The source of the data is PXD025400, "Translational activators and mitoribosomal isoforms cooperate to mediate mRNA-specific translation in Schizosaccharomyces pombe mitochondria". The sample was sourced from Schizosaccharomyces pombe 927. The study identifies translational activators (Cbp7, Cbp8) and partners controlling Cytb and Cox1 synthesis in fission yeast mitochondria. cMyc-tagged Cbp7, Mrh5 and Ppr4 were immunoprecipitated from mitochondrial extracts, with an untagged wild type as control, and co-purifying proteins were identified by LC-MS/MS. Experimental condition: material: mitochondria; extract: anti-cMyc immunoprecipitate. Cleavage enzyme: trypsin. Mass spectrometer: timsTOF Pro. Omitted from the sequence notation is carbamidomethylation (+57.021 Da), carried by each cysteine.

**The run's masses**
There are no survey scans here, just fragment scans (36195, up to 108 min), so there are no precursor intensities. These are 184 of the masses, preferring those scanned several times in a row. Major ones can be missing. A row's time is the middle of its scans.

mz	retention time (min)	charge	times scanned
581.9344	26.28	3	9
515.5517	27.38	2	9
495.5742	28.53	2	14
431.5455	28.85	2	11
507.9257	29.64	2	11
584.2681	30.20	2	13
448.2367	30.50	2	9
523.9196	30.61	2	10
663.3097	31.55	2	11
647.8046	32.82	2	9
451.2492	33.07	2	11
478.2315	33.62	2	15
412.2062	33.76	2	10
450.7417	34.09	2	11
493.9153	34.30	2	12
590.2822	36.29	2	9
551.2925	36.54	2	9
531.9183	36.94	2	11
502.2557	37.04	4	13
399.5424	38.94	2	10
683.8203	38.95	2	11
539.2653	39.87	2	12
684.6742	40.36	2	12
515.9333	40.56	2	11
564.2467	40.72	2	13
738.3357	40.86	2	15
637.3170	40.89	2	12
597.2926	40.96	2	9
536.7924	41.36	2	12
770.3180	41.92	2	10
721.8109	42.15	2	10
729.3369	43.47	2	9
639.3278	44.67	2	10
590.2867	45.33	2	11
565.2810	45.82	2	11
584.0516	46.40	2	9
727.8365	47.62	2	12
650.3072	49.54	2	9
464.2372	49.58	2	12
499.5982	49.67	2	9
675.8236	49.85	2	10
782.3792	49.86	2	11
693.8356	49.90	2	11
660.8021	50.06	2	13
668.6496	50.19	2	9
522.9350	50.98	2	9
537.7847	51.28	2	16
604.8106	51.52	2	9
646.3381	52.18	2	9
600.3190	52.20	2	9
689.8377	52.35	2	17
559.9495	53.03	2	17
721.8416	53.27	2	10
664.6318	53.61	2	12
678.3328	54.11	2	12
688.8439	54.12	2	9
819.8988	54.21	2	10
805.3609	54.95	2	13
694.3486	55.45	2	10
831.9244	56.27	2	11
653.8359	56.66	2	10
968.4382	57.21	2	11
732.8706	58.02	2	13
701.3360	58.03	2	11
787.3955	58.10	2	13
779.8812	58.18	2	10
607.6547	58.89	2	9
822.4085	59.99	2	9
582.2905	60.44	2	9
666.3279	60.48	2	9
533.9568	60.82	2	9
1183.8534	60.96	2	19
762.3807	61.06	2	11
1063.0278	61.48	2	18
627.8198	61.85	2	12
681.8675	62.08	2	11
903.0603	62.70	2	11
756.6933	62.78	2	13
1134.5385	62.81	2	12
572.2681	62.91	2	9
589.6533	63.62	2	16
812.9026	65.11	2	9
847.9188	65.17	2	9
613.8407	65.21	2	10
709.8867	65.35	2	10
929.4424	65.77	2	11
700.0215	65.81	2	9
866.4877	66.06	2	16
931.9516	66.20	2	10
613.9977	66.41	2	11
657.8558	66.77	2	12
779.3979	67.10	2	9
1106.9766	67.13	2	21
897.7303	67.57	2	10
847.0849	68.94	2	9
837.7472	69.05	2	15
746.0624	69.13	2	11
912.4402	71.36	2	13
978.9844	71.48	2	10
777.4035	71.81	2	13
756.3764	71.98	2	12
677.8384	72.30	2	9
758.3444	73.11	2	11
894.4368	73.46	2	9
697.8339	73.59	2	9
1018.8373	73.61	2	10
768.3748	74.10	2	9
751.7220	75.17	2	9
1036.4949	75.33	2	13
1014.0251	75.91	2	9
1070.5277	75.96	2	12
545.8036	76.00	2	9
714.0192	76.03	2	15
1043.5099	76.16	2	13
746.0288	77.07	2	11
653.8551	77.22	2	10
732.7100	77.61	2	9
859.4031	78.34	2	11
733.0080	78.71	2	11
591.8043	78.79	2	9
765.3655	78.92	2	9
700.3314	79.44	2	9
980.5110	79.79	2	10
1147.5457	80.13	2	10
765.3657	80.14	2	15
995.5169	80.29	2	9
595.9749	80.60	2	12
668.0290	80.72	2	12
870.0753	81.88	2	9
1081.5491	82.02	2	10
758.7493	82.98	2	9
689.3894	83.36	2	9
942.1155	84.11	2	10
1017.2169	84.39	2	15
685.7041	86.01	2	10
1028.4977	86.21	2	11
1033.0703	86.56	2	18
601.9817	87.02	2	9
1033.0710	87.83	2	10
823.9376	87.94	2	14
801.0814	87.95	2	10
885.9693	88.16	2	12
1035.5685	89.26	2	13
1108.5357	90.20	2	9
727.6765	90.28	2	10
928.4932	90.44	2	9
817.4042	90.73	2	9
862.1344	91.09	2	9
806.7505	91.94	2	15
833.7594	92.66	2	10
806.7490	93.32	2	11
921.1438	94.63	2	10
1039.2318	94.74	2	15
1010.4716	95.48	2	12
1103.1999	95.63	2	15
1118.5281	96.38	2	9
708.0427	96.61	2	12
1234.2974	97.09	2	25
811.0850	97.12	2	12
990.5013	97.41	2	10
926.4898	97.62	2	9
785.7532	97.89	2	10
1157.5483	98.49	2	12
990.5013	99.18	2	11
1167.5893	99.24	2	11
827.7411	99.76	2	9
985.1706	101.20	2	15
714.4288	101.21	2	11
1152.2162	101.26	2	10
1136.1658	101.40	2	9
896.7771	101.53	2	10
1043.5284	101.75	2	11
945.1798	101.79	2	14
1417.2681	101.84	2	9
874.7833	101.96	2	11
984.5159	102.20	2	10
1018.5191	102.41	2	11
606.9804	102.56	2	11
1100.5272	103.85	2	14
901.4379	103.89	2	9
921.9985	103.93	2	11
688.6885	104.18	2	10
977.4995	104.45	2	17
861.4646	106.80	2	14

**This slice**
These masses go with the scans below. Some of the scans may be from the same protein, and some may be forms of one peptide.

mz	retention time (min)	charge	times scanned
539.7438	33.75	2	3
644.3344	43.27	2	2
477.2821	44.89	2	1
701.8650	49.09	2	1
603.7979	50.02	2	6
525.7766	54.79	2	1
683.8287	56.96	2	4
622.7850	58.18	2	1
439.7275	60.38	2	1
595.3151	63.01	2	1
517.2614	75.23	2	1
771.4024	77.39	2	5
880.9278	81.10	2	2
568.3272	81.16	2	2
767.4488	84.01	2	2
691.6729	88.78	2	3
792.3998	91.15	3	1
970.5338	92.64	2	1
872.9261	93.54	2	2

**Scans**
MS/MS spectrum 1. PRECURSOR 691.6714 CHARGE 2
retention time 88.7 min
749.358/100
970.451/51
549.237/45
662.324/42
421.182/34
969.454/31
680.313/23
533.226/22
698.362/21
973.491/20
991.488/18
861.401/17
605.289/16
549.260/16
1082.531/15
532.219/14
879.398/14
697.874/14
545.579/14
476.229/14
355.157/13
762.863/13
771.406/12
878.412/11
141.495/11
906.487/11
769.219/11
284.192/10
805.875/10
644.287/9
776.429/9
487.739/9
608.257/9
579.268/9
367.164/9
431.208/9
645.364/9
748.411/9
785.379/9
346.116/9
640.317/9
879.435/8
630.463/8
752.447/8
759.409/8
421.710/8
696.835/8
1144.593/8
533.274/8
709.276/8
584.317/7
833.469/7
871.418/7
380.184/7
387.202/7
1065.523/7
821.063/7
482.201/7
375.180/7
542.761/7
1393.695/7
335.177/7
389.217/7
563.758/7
Peptide call: not identified

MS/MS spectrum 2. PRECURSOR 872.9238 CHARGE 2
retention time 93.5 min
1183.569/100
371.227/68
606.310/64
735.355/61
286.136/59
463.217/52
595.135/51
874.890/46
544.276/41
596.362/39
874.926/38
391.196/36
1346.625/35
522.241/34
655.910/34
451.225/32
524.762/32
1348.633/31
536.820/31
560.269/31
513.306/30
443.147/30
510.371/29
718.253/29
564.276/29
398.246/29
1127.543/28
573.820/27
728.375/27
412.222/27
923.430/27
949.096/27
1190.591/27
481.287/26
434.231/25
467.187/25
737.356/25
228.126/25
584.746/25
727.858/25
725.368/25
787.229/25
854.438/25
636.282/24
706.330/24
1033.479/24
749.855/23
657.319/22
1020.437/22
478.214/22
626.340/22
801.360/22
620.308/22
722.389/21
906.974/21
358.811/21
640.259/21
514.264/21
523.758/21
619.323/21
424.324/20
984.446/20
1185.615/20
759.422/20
Peptide call: VEGLYGMFLEATASEK
Conf.: 90%
Protein: TPR repeat protein oca3 (oca3, O60110)
Fragment assignments:
- y4, 434.231
- y6 +AT, 606.310
- y7 +E, 735.355
- y11, 1183.569
- y12 +Y, 1346.625
- b3 +VEG, 286.136
- y14-H2O++, 749.855
- b5-H2O, 544.276
- int. GLYG, 391.196
- int. EGLY, 463.217

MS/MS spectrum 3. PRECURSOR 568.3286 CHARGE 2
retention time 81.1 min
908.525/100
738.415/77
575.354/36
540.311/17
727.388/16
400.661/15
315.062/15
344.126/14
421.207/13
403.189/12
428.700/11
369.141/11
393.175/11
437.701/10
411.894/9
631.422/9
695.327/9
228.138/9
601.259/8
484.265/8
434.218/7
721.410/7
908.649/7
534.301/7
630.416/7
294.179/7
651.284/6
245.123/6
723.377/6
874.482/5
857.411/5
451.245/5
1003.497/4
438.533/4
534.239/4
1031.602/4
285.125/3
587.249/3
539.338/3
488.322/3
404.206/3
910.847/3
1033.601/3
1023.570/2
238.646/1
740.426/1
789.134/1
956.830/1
Peptide call: NIGIYSLLSR
Conf.: 90%
Protein: Dolichyl-diphosphooligosaccharide--protein glycosyltransferase subunit stt3 (stt3, O94335)
Fragment assignments:
- y4, 488.322
- y5 +S, 575.354
- y6 +Y, 738.415
- y8 +GI, 908.525
- b2 +NI, 228.138
- y2-NH3, 245.123
- int. GIYS, 421.207

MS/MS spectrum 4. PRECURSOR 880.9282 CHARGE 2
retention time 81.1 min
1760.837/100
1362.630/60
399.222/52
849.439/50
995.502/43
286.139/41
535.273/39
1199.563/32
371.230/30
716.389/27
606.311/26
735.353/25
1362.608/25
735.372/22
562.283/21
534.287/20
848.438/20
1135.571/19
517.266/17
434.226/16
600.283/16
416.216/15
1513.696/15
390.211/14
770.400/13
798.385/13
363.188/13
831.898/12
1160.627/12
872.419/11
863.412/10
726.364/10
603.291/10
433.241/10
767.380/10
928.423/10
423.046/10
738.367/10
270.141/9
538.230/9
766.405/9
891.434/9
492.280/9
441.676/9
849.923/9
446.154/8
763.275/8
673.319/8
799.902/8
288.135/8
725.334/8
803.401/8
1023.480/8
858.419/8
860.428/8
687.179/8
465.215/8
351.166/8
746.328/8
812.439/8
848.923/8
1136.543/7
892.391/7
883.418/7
Compared with scan 2, the neutral mass is about 16.01 Da heavier. The peaks in common include scan 2's b3, y4, y6 and y7. Shifted by that mass: that scan's y11 to 1199.563, y12 to 1362.630.
Peptide call: VEGLYGM(+15.99)FLEATASEK
Conf.: 99%
Protein: TPR repeat protein oca3 (oca3, O60110)
Fragment assignments:
- y3 +SEK, 363.188
- y4 +A, 434.226
- y5 +T, 535.273
- y6 +A, 606.311
- y7 +E, 735.353
- y8 +L, 848.438
- y9 +F, 995.502
- y11 +GM(+15.99), 1199.563
- y11++, 600.283
- y12 +Y, 1362.630
- y13++ +L, 738.367
- b3 +VEG, 286.139
- b4 +L, 399.222
- b5 +Y, 562.283
- y4-H2O, 416.216
- y5-H2O, 517.266
- y11-CH4SO, 1135.571
- a4, 371.230
- p-CH4SO++, 848.923
- p-NH3++, 872.419
- p, 1760.837
- int. GM(+15.99)FL, 465.215

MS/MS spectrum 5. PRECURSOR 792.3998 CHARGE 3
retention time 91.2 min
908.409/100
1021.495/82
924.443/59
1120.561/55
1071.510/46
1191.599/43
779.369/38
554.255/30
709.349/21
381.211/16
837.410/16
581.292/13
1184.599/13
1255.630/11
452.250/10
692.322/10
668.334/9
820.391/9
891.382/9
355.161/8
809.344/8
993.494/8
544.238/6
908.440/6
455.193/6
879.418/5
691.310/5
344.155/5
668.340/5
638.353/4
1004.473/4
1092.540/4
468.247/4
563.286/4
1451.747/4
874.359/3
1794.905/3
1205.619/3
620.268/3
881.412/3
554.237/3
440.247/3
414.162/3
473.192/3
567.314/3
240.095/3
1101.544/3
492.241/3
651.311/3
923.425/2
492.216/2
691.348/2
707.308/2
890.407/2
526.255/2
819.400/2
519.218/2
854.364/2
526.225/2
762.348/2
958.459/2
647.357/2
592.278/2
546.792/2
Peptide call: VPDQNPQEIVALFSQQEAYAK
Conf.: 99%
Protein: TPR repeat protein oca3 (oca3, O60110)
Fragment assignments:
- y3 +YAK, 381.211
- y4 +A, 452.250
- y5 +E, 581.292
- y6 +Q, 709.349
- y7 +Q, 837.410
- y8 +S, 924.443
- y9 +F, 1071.510
- y10 +L, 1184.599
- y11 +A, 1255.630
- b5, 554.255
- b6 +P, 651.311
- b7 +Q, 779.369
- b8 +E, 908.409
- b9 +I, 1021.495
- b10 +V, 1120.561
- b11 +A, 1191.599
- b13 +LF, 1451.747
- b16 +SQQ, 1794.905
- y5-H2O, 563.286
- y6-H2O, 691.348
- y6-NH3, 692.322
- y7-H2O, 819.400
- y7-NH3, 820.391
- b7-NH3, 762.348
- b8-H2O, 890.407
- b8-NH3, 891.382
- b9-NH3, 1004.473
- a9, 993.494
- int. SQQ, 344.155
- int. PQE, 355.161
- int. PQEI, 468.247
- int. PQEIV, 567.314
- int. PQEIVA, 638.353

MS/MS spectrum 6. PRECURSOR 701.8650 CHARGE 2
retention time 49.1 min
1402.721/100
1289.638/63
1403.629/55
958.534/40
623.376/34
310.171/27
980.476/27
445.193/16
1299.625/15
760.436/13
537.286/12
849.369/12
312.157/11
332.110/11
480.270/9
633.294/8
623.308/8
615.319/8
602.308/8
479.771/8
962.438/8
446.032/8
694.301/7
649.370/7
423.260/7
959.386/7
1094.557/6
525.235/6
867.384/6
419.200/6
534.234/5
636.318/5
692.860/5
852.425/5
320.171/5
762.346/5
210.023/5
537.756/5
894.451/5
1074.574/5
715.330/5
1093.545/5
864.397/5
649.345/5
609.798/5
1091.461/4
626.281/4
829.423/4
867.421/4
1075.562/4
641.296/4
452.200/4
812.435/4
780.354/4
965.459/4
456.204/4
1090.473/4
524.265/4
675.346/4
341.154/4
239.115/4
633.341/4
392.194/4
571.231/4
Peptide call: LSEDPTHTVIYK
Conf.: 99%
Protein: TPR repeat protein oca3 (oca3, O60110)
Fragment assignments:
- y3 +IYK, 423.260
- y5 +TV, 623.376
- y6 +H, 760.436
- y8 +PT, 958.534
- y8++, 479.771
- y9++ +D, 537.286
- y11 +SE, 1289.638
- b4, 445.193
- b7 +PTH, 780.354
- b9 +TV, 980.476
- b10 +I, 1093.545
- y11-H2O++, 636.318
- b3-H2O, 312.157
- b7-H2O, 762.346
- p-H2O++, 692.860
- p, 1402.721
- int. TH, 239.115
- int. SED, 332.110
- int. PTHTVI, 649.370
- y8++ iso1, 480.270

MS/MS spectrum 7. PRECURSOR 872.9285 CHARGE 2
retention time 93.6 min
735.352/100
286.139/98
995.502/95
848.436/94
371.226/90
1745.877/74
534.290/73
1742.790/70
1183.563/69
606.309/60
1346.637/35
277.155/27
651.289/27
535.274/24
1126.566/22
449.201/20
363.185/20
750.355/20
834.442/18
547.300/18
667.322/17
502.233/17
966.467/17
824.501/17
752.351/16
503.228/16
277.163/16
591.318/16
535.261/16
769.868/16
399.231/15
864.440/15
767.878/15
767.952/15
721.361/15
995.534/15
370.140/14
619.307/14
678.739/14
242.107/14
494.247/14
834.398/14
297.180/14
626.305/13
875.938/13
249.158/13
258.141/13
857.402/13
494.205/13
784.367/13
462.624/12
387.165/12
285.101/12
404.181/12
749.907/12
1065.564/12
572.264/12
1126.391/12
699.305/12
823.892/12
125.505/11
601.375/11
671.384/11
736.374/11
Same precursor as scan 2 and at about the same time. The peaks in common include scan 2's b3, y6, y7, y11 and y12.
Peptide call: VEGLYGMFLEATASEK
Conf.: 99%
Protein: TPR repeat protein oca3 (oca3, O60110)
Fragment assignments:
- y3 +SEK, 363.185
- y5 +TA, 535.274
- y6 +A, 606.309
- y7 +E, 735.352
- y8 +L, 848.436
- y9 +F, 995.502
- y11 +GM, 1183.563
- y12 +Y, 1346.637
- b3 +VEG, 286.139
- b6 +LYG, 619.307
- b7 +M, 750.355
- y13-H2O++, 721.361
- a3, 258.141
- int. LY-CO, 249.158
- int. LY, 277.155

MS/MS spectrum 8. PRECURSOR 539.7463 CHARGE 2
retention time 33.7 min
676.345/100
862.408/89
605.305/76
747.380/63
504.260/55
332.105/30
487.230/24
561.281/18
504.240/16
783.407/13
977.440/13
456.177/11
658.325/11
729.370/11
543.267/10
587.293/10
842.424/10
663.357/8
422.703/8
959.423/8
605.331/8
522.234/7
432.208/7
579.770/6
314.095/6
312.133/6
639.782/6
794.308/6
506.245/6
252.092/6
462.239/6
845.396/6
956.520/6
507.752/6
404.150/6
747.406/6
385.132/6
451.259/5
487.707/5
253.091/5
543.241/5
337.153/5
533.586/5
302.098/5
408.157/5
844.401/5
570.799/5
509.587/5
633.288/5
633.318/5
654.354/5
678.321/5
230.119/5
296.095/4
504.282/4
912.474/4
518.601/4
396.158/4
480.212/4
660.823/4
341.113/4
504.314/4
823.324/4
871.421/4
Peptide call: TDDAATPTMR
Conf.: 99%
Protein: Dolichyl-diphosphooligosaccharide--protein glycosyltransferase subunit stt3 (stt3, O94335)
Fragment assignments:
- y4, 504.260
- y5 +T, 605.305
- y6 +A, 676.345
- y7 +A, 747.380
- y8 +D, 862.408
- y9 +D, 977.440
- b3 +TDD, 332.105
- y4-NH3, 487.230
- y5-H2O, 587.293
- y7-H2O, 729.370
- y8-H2O, 844.401
- y8-H2O++, 422.703
- y9-H2O, 959.423
- y9-H2O++, 480.212
- b3-H2O, 314.095
- b4-H2O, 385.132
- b5-H2O, 456.177
- int. DDA, 302.098

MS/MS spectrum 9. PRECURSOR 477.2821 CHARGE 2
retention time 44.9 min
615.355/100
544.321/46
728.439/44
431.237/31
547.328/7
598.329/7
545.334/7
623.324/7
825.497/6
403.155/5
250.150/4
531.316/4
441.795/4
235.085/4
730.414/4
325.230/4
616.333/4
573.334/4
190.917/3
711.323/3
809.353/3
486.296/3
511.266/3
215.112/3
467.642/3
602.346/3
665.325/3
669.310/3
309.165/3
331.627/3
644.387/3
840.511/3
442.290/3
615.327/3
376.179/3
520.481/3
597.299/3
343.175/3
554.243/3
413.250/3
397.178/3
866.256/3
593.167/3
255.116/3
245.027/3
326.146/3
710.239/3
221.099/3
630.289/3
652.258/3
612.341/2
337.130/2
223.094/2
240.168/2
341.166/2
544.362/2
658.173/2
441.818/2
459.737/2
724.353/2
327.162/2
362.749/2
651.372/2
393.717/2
Peptide call: AGPIAIAQGR
Conf.: 99%
Protein: Phosphatidylinositol 4-kinase pik1 (pik1, Q10366)
Fragment assignments:
- y4, 431.237
- y5 +I, 544.321
- y6 +A, 615.355
- y7 +I, 728.439
- y8 +P, 825.497
- y8++, 413.250
- y2-NH3, 215.112
- y3-NH3, 343.175
- y6-NH3, 598.329

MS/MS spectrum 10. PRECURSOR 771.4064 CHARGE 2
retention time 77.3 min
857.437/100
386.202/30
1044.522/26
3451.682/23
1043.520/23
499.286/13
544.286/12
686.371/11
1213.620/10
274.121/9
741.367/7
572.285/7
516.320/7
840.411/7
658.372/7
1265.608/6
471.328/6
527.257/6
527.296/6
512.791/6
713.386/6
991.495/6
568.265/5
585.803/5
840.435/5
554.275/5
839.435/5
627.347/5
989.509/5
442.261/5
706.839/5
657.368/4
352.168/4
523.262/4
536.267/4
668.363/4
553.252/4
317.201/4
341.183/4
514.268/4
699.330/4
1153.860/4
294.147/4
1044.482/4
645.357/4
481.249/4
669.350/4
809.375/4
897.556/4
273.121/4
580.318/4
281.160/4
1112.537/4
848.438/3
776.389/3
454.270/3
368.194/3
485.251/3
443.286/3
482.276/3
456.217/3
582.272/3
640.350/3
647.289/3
Peptide call: ISQGLWPDEIVER
Conf.: 99%
Protein: Dolichyl-diphosphooligosaccharide--protein glycosyltransferase subunit stt3 (stt3, O94335)
Fragment assignments:
- y4, 516.320
- y5 +E, 645.357
- y7 +PD, 857.437
- y8 +W, 1043.520
- y10 +GL, 1213.620
- b4, 386.202
- b5 +L, 499.286
- y5-H2O, 627.347
- y7-H2O, 839.435
- y7-NH3, 840.411
- b4-H2O, 368.194
- int. SQG, 273.121
- int. QGLW, 485.251
- y8 iso1, 1044.522

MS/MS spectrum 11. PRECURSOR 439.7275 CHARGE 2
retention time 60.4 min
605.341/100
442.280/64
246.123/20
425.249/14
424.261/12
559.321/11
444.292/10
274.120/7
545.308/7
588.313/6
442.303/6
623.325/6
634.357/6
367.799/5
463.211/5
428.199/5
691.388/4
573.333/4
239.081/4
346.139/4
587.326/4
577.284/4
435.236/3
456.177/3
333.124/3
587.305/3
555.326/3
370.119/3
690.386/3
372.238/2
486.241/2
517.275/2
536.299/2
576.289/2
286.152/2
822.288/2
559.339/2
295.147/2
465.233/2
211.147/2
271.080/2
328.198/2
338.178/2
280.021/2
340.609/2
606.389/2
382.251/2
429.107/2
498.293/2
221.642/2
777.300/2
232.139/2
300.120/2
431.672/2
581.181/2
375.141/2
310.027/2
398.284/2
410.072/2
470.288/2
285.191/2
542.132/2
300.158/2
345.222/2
Peptide call: SWYPLGR
Conf.: 99%
Protein: Dolichyl-diphosphooligosaccharide--protein glycosyltransferase subunit stt3 (stt3, O94335)
Fragment assignments:
- y2 +GR, 232.139
- y3 +L, 345.222
- y4 +P, 442.280
- y4++, 221.642
- y5 +Y, 605.341
- b2 +SW, 274.120
- y3-NH3, 328.198
- y4-NH3, 425.249
- y5-NH3, 588.313
- a2, 246.123

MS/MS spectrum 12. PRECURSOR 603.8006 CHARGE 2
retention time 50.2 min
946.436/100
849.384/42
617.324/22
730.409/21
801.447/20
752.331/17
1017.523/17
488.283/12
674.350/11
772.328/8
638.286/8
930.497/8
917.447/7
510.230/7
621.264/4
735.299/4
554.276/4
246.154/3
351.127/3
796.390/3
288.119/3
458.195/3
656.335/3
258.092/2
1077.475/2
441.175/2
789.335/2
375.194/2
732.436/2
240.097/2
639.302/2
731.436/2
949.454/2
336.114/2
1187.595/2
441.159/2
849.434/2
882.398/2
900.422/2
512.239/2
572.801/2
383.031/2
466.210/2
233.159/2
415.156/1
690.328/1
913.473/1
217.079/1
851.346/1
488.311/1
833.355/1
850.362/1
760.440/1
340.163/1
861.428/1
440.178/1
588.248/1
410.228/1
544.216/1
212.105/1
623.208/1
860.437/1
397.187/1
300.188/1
Peptide call: LFPPNQGYDR
Conf.: 99%
Protein: Dolichyl-diphosphooligosaccharide--protein glycosyltransferase subunit stt3 (stt3, O94335)
Fragment assignments:
- y4, 510.230
- y5 +Q, 638.286
- y6 +N, 752.331
- y7 +P, 849.384
- y8 +P, 946.436
- b8, 917.447
- y5-NH3, 621.264
- y6-NH3, 735.299
- b8-NH3, 900.422
- int. PN, 212.105
- int. PNQ, 340.163
Looks chimeric with: STSEALELEAR, 2+, precursor 603.30. Ions: y2 246.154, y4 488.283, y5 617.324, y6 730.409, y7 801.447, y9 1017.523

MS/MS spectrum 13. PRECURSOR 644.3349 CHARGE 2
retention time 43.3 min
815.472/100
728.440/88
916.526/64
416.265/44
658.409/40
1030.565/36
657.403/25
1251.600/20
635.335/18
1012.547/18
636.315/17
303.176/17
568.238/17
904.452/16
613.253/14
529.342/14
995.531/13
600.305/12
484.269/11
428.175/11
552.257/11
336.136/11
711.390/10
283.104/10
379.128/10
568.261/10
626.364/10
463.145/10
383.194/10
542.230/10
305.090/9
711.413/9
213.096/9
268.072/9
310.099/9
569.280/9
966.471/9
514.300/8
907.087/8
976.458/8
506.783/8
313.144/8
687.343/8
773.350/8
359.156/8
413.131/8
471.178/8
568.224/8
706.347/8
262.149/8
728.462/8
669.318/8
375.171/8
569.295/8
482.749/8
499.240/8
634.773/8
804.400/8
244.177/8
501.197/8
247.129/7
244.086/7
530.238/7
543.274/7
Peptide call: AGENTSAQLLQR
Conf.: 99%
Protein: Phosphatidylinositol 4-kinase pik1 (pik1, Q10366)
Fragment assignments:
- y2 +QR, 303.176
- y3 +L, 416.265
- y4 +L, 529.342
- y5 +Q, 657.403
- y6 +A, 728.440
- y7 +S, 815.472
- y8 +T, 916.526
- y9 +N, 1030.565
- y6-NH3, 711.413
- y9-H2O, 1012.547
- y9-H2O++, 506.783
- y11-NH3++, 600.305
- b7-H2O, 613.253
- p-H2O++, 635.335

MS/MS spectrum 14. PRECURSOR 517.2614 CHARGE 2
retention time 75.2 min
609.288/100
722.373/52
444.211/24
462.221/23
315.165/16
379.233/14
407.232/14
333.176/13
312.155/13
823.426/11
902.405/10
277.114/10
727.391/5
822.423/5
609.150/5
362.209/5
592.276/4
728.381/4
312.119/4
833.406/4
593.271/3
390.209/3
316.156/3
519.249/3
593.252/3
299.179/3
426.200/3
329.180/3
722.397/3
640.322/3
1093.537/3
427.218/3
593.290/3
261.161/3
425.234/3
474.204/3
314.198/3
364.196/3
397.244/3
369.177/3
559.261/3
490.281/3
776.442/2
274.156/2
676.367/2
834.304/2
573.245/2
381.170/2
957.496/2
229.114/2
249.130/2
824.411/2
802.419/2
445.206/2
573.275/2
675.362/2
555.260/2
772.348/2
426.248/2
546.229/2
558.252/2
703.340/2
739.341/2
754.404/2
Peptide call: (-17.03)-QVTLFEEGK
Conf.: 99%
Protein: Dolichyl-diphosphooligosaccharide--protein glycosyltransferase subunit stt3 (stt3, O94335)
Fragment assignments:
- y3 +EGK, 333.176
- y4 +E, 462.221
- y5 +F, 609.288
- y6 +L, 722.373
- y7 +T, 823.426
- b3 +(-17.03)-QVT, 312.155
- b4 +L, 425.234
- y3-H2O, 315.165
- y3-NH3, 316.156
- y4-H2O, 444.211
- b4-H2O, 407.232
- a4, 397.244
- int. LF, 261.161
- int. TLF, 362.209
- int. LFEE, 519.249

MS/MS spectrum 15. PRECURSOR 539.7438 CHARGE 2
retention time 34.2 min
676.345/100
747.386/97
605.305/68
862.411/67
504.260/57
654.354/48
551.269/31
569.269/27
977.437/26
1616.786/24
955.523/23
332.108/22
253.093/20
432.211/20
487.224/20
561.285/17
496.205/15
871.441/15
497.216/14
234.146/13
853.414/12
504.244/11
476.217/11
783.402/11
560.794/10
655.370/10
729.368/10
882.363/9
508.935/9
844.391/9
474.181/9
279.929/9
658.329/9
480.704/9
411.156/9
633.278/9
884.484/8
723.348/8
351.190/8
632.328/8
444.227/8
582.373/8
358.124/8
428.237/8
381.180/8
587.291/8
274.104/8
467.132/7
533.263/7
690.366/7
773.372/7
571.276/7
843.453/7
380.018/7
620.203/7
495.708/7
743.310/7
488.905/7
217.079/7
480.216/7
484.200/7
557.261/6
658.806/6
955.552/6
The same precursor as scan 8 and at about the same time. Recurring here: scan 8's b3, y4, y5, y6, y7, y8 and y9.
Peptide call: TDDAATPTMR
Conf.: 99%
Protein: Dolichyl-diphosphooligosaccharide--protein glycosyltransferase subunit stt3 (stt3, O94335)
Fragment assignments:
- y4, 504.260
- y5 +T, 605.305
- y6 +A, 676.345
- y7 +A, 747.386
- y8 +D, 862.411
- y9 +D, 977.437
- b2 +TD, 217.079
- b3 +D, 332.108
- b5 +AA, 474.181
- y5-H2O, 587.291
- y6-H2O, 658.329
- y7-H2O, 729.368
- y8-H2O, 844.391
- y9-H2O++, 480.216
- y9-NH3++, 480.704

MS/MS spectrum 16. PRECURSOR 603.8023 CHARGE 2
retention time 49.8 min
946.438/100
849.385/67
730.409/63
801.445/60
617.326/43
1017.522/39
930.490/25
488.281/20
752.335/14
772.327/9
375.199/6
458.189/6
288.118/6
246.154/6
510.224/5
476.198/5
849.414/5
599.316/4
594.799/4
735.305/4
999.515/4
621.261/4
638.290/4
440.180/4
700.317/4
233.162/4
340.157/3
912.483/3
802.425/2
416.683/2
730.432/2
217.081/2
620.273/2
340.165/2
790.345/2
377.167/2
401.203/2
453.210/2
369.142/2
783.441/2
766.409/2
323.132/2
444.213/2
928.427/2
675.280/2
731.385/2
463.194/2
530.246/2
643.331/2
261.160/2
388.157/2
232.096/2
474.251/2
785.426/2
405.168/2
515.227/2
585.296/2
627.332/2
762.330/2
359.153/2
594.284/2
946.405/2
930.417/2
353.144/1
The same precursor as scan 12 and at about the same time. Shared peaks include scan 12's y5, y6, y7 and y8.
Peptide call: LFPPNQGYDR
Conf.: 98%
Protein: Dolichyl-diphosphooligosaccharide--protein glycosyltransferase subunit stt3 (stt3, O94335)
Fragment assignments:
- y3 +YDR, 453.210
- y5 +QG, 638.290
- y6 +N, 752.335
- y7 +P, 849.385
- y8 +P, 946.438
- b2 +LF, 261.160
- y5-H2O, 620.273
- y5-NH3, 621.261
- y6-NH3, 735.305
- y7-NH3++, 416.683
- y8-H2O, 928.427
- a2, 233.162
- p-H2O++, 594.799
- int. NQGY, 463.194
Looks chimeric with: STSEALELEAR, 2+, precursor 603.30. Ions: y3 375.199, b5 476.198, y4 488.281, y5 617.326, y6 730.409, y7 801.445, y8 930.490, y9 1017.522

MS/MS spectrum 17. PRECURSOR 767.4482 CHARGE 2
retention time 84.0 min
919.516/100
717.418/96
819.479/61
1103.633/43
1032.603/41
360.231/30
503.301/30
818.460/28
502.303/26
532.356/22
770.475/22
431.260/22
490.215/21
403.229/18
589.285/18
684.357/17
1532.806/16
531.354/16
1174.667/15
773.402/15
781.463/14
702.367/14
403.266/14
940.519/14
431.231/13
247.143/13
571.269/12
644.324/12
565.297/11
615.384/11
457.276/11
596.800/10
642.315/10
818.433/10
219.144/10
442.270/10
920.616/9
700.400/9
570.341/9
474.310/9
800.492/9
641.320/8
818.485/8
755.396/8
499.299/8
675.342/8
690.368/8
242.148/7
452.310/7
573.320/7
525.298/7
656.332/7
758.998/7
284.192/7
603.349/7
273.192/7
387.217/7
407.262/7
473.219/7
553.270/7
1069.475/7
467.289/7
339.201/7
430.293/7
Peptide call: VFIAALTTGETVLAK
Conf.: 99%
Protein: TPR repeat protein oca3 (oca3, O60110)
Fragment assignments:
- y5, 531.354
- y7 +GE, 717.418
- y8 +T, 818.460
- y9 +T, 919.516
- y10 +L, 1032.603
- y11 +A, 1103.633
- y12 +A, 1174.667
- b2 +VF, 247.143
- b3 +I, 360.231
- b4 +A, 431.260
- b5 +A, 502.303
- b6 +L, 615.384
- y7-NH3, 700.400
- a5, 474.310

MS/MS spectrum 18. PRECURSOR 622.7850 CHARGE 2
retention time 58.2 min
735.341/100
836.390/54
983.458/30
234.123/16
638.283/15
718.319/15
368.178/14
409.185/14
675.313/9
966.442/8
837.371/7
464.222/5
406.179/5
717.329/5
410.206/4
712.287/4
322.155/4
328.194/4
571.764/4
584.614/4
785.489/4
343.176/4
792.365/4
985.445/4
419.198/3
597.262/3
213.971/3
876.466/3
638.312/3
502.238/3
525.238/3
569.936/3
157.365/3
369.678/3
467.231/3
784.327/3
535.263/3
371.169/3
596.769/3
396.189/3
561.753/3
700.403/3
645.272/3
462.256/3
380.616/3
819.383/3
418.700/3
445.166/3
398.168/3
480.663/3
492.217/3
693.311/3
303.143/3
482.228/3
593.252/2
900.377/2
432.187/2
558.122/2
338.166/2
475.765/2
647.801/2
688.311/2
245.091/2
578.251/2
Peptide call: NFFTPNGEYR
Conf.: 99%
Protein: Dolichyl-diphosphooligosaccharide--protein glycosyltransferase subunit stt3 (stt3, O94335)
Fragment assignments:
- y3 +EYR, 467.231
- y5 +NG, 638.283
- y6 +P, 735.341
- y6++, 368.178
- y7 +T, 836.390
- y7++, 418.700
- y8 +F, 983.458
- b3 +NFF, 409.185
- y6-H2O, 717.329
- y6-NH3, 718.319
- y8-NH3, 966.442
- b2-NH3, 245.091
- b4-H2O, 492.217
- a2, 234.123
- int. FFT, 396.189
- int. PNGE, 398.168

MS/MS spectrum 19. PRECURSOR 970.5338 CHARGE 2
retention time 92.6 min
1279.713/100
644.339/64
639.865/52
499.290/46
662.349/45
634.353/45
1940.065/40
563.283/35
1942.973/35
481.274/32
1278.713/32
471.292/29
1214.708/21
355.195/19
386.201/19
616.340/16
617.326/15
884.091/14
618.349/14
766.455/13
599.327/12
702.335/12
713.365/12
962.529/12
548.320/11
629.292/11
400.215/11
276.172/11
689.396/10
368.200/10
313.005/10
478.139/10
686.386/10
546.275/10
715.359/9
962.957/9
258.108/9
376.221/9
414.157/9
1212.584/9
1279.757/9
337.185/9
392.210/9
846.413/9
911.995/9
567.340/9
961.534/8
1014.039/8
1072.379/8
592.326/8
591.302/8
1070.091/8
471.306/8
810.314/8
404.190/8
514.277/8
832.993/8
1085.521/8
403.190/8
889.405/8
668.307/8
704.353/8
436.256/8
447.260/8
Peptide call: VAGGTLYPGLM(+15.99)VTSGIIFK
Conf.: 60%
Protein: Dolichyl-diphosphooligosaccharide--protein glycosyltransferase subunit stt3 (stt3, O94335), if the peptide is right
Fragment assignments:
- y12, 1278.713
- y12++, 639.865
- b5, 386.201
- b6 +L, 499.290
- b7 +Y, 662.349
- y2-H2O, 276.172
- y12-CH4SO, 1214.708
- y18-H2O++, 911.995
- b5-H2O, 368.200
- b6-H2O, 481.274
- b7-H2O, 644.339
- a6, 471.292
- a7, 634.353
- p-H2O++, 961.534
- p, 1940.065

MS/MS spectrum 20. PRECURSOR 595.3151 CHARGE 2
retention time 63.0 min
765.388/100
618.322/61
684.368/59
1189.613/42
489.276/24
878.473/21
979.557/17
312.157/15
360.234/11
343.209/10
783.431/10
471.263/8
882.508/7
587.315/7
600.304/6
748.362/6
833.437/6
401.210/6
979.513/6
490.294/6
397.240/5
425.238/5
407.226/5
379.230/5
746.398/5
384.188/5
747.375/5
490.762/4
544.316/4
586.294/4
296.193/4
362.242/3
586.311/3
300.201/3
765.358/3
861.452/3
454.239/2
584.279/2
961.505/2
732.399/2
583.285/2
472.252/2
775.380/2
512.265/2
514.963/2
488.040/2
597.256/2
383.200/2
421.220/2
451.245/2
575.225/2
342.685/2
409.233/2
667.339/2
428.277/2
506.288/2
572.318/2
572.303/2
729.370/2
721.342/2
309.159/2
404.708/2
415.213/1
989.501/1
Against scan 14, this peptide measures about 156.11 Da heavier. Shared peaks include scan 14's b3 and b4. Moved by the same mass: scan 14's y3 to 489.276 (y4 here), y4 to 618.322 (y5 here), y5 to 765.388 (y6 here), y6 to 878.473 (y7 here), y7 to 979.513 (y8 here).
Peptide call: (-17.03)-QVTLFEEGKR
Conf.: 99%
Protein: Dolichyl-diphosphooligosaccharide--protein glycosyltransferase subunit stt3 (stt3, O94335)
Fragment assignments:
- y3 +GKR, 360.234
- y4 +E, 489.276
- y5 +E, 618.322
- y6 +F, 765.388
- y6++, 383.200
- y7 +L, 878.473
- y8 +T, 979.513
- b3 +(-17.03)-QVT, 312.157
- b4 +L, 425.238
- b5 +F, 572.303
- y3-NH3, 343.209
- y4-H2O, 471.263
- y4-NH3, 472.252
- y5-H2O, 600.304
- y6-H2O, 747.375
- y6-NH3, 748.362
- y7-NH3, 861.452
- y8-H2O, 961.505
- b4-H2O, 407.226
- a4, 397.240
- p-H2O++, 586.311
- p, 1189.613

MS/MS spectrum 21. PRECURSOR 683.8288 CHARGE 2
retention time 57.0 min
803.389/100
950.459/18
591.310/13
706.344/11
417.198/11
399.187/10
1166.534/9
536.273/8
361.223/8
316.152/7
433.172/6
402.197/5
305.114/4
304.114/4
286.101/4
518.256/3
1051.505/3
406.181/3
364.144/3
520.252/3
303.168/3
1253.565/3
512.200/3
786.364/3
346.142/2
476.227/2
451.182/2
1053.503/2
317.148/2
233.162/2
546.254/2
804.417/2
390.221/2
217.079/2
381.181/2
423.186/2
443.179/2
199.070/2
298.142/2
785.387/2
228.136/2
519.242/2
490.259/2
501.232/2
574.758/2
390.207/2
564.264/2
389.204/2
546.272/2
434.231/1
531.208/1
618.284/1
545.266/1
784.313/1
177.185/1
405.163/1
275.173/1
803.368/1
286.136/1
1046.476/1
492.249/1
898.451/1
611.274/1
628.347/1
Peptide call: ISDTFPDTESVR
Conf.: 99%
Protein: TPR repeat protein oca3 (oca3, O60110)
Fragment assignments:
- y3 +SVR, 361.223
- y4 +E, 490.259
- y5 +T, 591.310
- y7 +PD, 803.389
- y7++, 402.197
- y8 +F, 950.459
- y9 +T, 1051.505
- y10 +D, 1166.534
- y11 +S, 1253.565
- b3 +ISD, 316.152
- b4 +T, 417.198
- b5 +F, 564.264
- y7-NH3, 786.364
- y11-H2O++, 618.284
- b3-H2O, 298.142
- b4-H2O, 399.187
- b5-H2O, 546.254
- a4, 389.204
- a5, 536.273
- int. SDT-H2O, 286.101
- int. SDT, 304.114
- int. PDTE, 443.179
- int. SDTF, 451.182

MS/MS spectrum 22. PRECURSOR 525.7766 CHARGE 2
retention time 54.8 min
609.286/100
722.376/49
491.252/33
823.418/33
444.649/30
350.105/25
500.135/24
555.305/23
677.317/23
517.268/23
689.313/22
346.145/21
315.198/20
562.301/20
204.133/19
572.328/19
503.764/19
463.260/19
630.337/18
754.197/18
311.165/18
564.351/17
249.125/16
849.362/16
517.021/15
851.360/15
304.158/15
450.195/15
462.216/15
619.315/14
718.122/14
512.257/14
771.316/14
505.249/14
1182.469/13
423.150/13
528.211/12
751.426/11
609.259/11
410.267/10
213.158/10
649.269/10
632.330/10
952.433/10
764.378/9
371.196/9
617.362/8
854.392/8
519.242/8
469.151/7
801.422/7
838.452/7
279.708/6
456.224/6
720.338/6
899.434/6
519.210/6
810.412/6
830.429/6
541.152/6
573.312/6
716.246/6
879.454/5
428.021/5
Compared with scan 14, this peptide measures about 17.03 Da heavier. The peaks in common include scan 14's y4, y5, y6 and y7.
Peptide call: QVTLFEEGK
Conf.: 99%
Protein: Dolichyl-diphosphooligosaccharide--protein glycosyltransferase subunit stt3 (stt3, O94335)
Fragment assignments:
- y2 +GK, 204.133
- y4 +EE, 462.216
- y5 +F, 609.286
- y6 +L, 722.376
- y7 +T, 823.418
- p-NH3++, 517.268
- int. TLFE, 491.252
- int. LFEE, 519.242

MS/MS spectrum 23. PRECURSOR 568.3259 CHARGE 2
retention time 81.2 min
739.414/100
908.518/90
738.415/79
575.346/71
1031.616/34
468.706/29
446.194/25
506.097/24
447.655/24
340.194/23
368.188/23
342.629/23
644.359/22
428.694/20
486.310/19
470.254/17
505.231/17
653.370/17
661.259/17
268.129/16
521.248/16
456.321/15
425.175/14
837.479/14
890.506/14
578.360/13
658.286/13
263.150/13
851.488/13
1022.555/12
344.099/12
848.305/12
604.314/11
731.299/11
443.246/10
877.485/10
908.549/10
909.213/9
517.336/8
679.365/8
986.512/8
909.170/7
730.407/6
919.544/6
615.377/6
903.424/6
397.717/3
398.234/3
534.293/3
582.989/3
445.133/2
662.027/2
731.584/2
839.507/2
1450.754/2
Same precursor as scan 3 and at about the same time. The peaks in common include scan 3's y5, y6 and y8.
Peptide call: NIGIYSLLSR
Conf.: 90%
Protein: Dolichyl-diphosphooligosaccharide--protein glycosyltransferase subunit stt3 (stt3, O94335)
Fragment assignments:
- y5, 575.346
- y6 +Y, 738.415
- y7 +I, 851.488
- y8 +G, 908.518
- b4, 398.234
- y8-H2O, 890.506
- b3-NH3, 268.129

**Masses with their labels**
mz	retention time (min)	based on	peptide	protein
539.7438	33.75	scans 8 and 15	TDDAATPTMR	stt3
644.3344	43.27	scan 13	AGENTSAQLLQR	pik1
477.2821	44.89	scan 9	AGPIAIAQGR	pik1
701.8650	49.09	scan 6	LSEDPTHTVIYK	oca3
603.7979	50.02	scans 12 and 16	LFPPNQGYDR	stt3
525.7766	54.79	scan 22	QVTLFEEGK	stt3
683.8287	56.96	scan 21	ISDTFPDTESVR	oca3
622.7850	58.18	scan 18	NFFTPNGEYR	stt3
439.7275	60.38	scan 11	SWYPLGR	stt3
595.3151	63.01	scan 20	(-17.03)-QVTLFEEGKR	stt3
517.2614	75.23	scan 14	(-17.03)-QVTLFEEGK	stt3
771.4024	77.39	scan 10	ISQGLWPDEIVER	stt3
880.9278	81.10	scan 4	VEGLYGM(+15.99)FLEATASEK	oca3
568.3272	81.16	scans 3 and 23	NIGIYSLLSR	stt3
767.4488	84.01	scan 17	VFIAALTTGETVLAK	oca3
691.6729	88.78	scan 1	unassigned	-
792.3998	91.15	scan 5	VPDQNPQEIVALFSQQEAYAK	oca3
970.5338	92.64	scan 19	VAGGTLYPGLM(+15.99)VTSGIIFK (uncertain)	stt3, if the peptide is right
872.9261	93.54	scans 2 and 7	VEGLYGMFLEATASEK	oca3

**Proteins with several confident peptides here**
- Scans 2, 4, 5, 6, 7, 17 and 21: 5 peptides of TPR repeat protein oca3 (oca3, O60110). These scans cover residues 8-28, 43-57, 73-88, 98-109 and 244-255 of its 282 residues.
- Scans 3, 8, 10, 11, 12, 14, 15, 16, 18, 20, 22 and 23: 8 peptides of Dolichyl-diphosphooligosaccharide--protein glycosyltransferase subunit stt3 (stt3, O94335). These scans cover residues 82-88, 473-482, 627-659, 674-683 and 727-736 of its 752 residues. Scan 19 may belong here too.
- Scans 9 and 13: 2 peptides of Phosphatidylinositol 4-kinase pik1 (pik1, Q10366). These scans cover residues 168-177 and 799-810 of its 851 residues.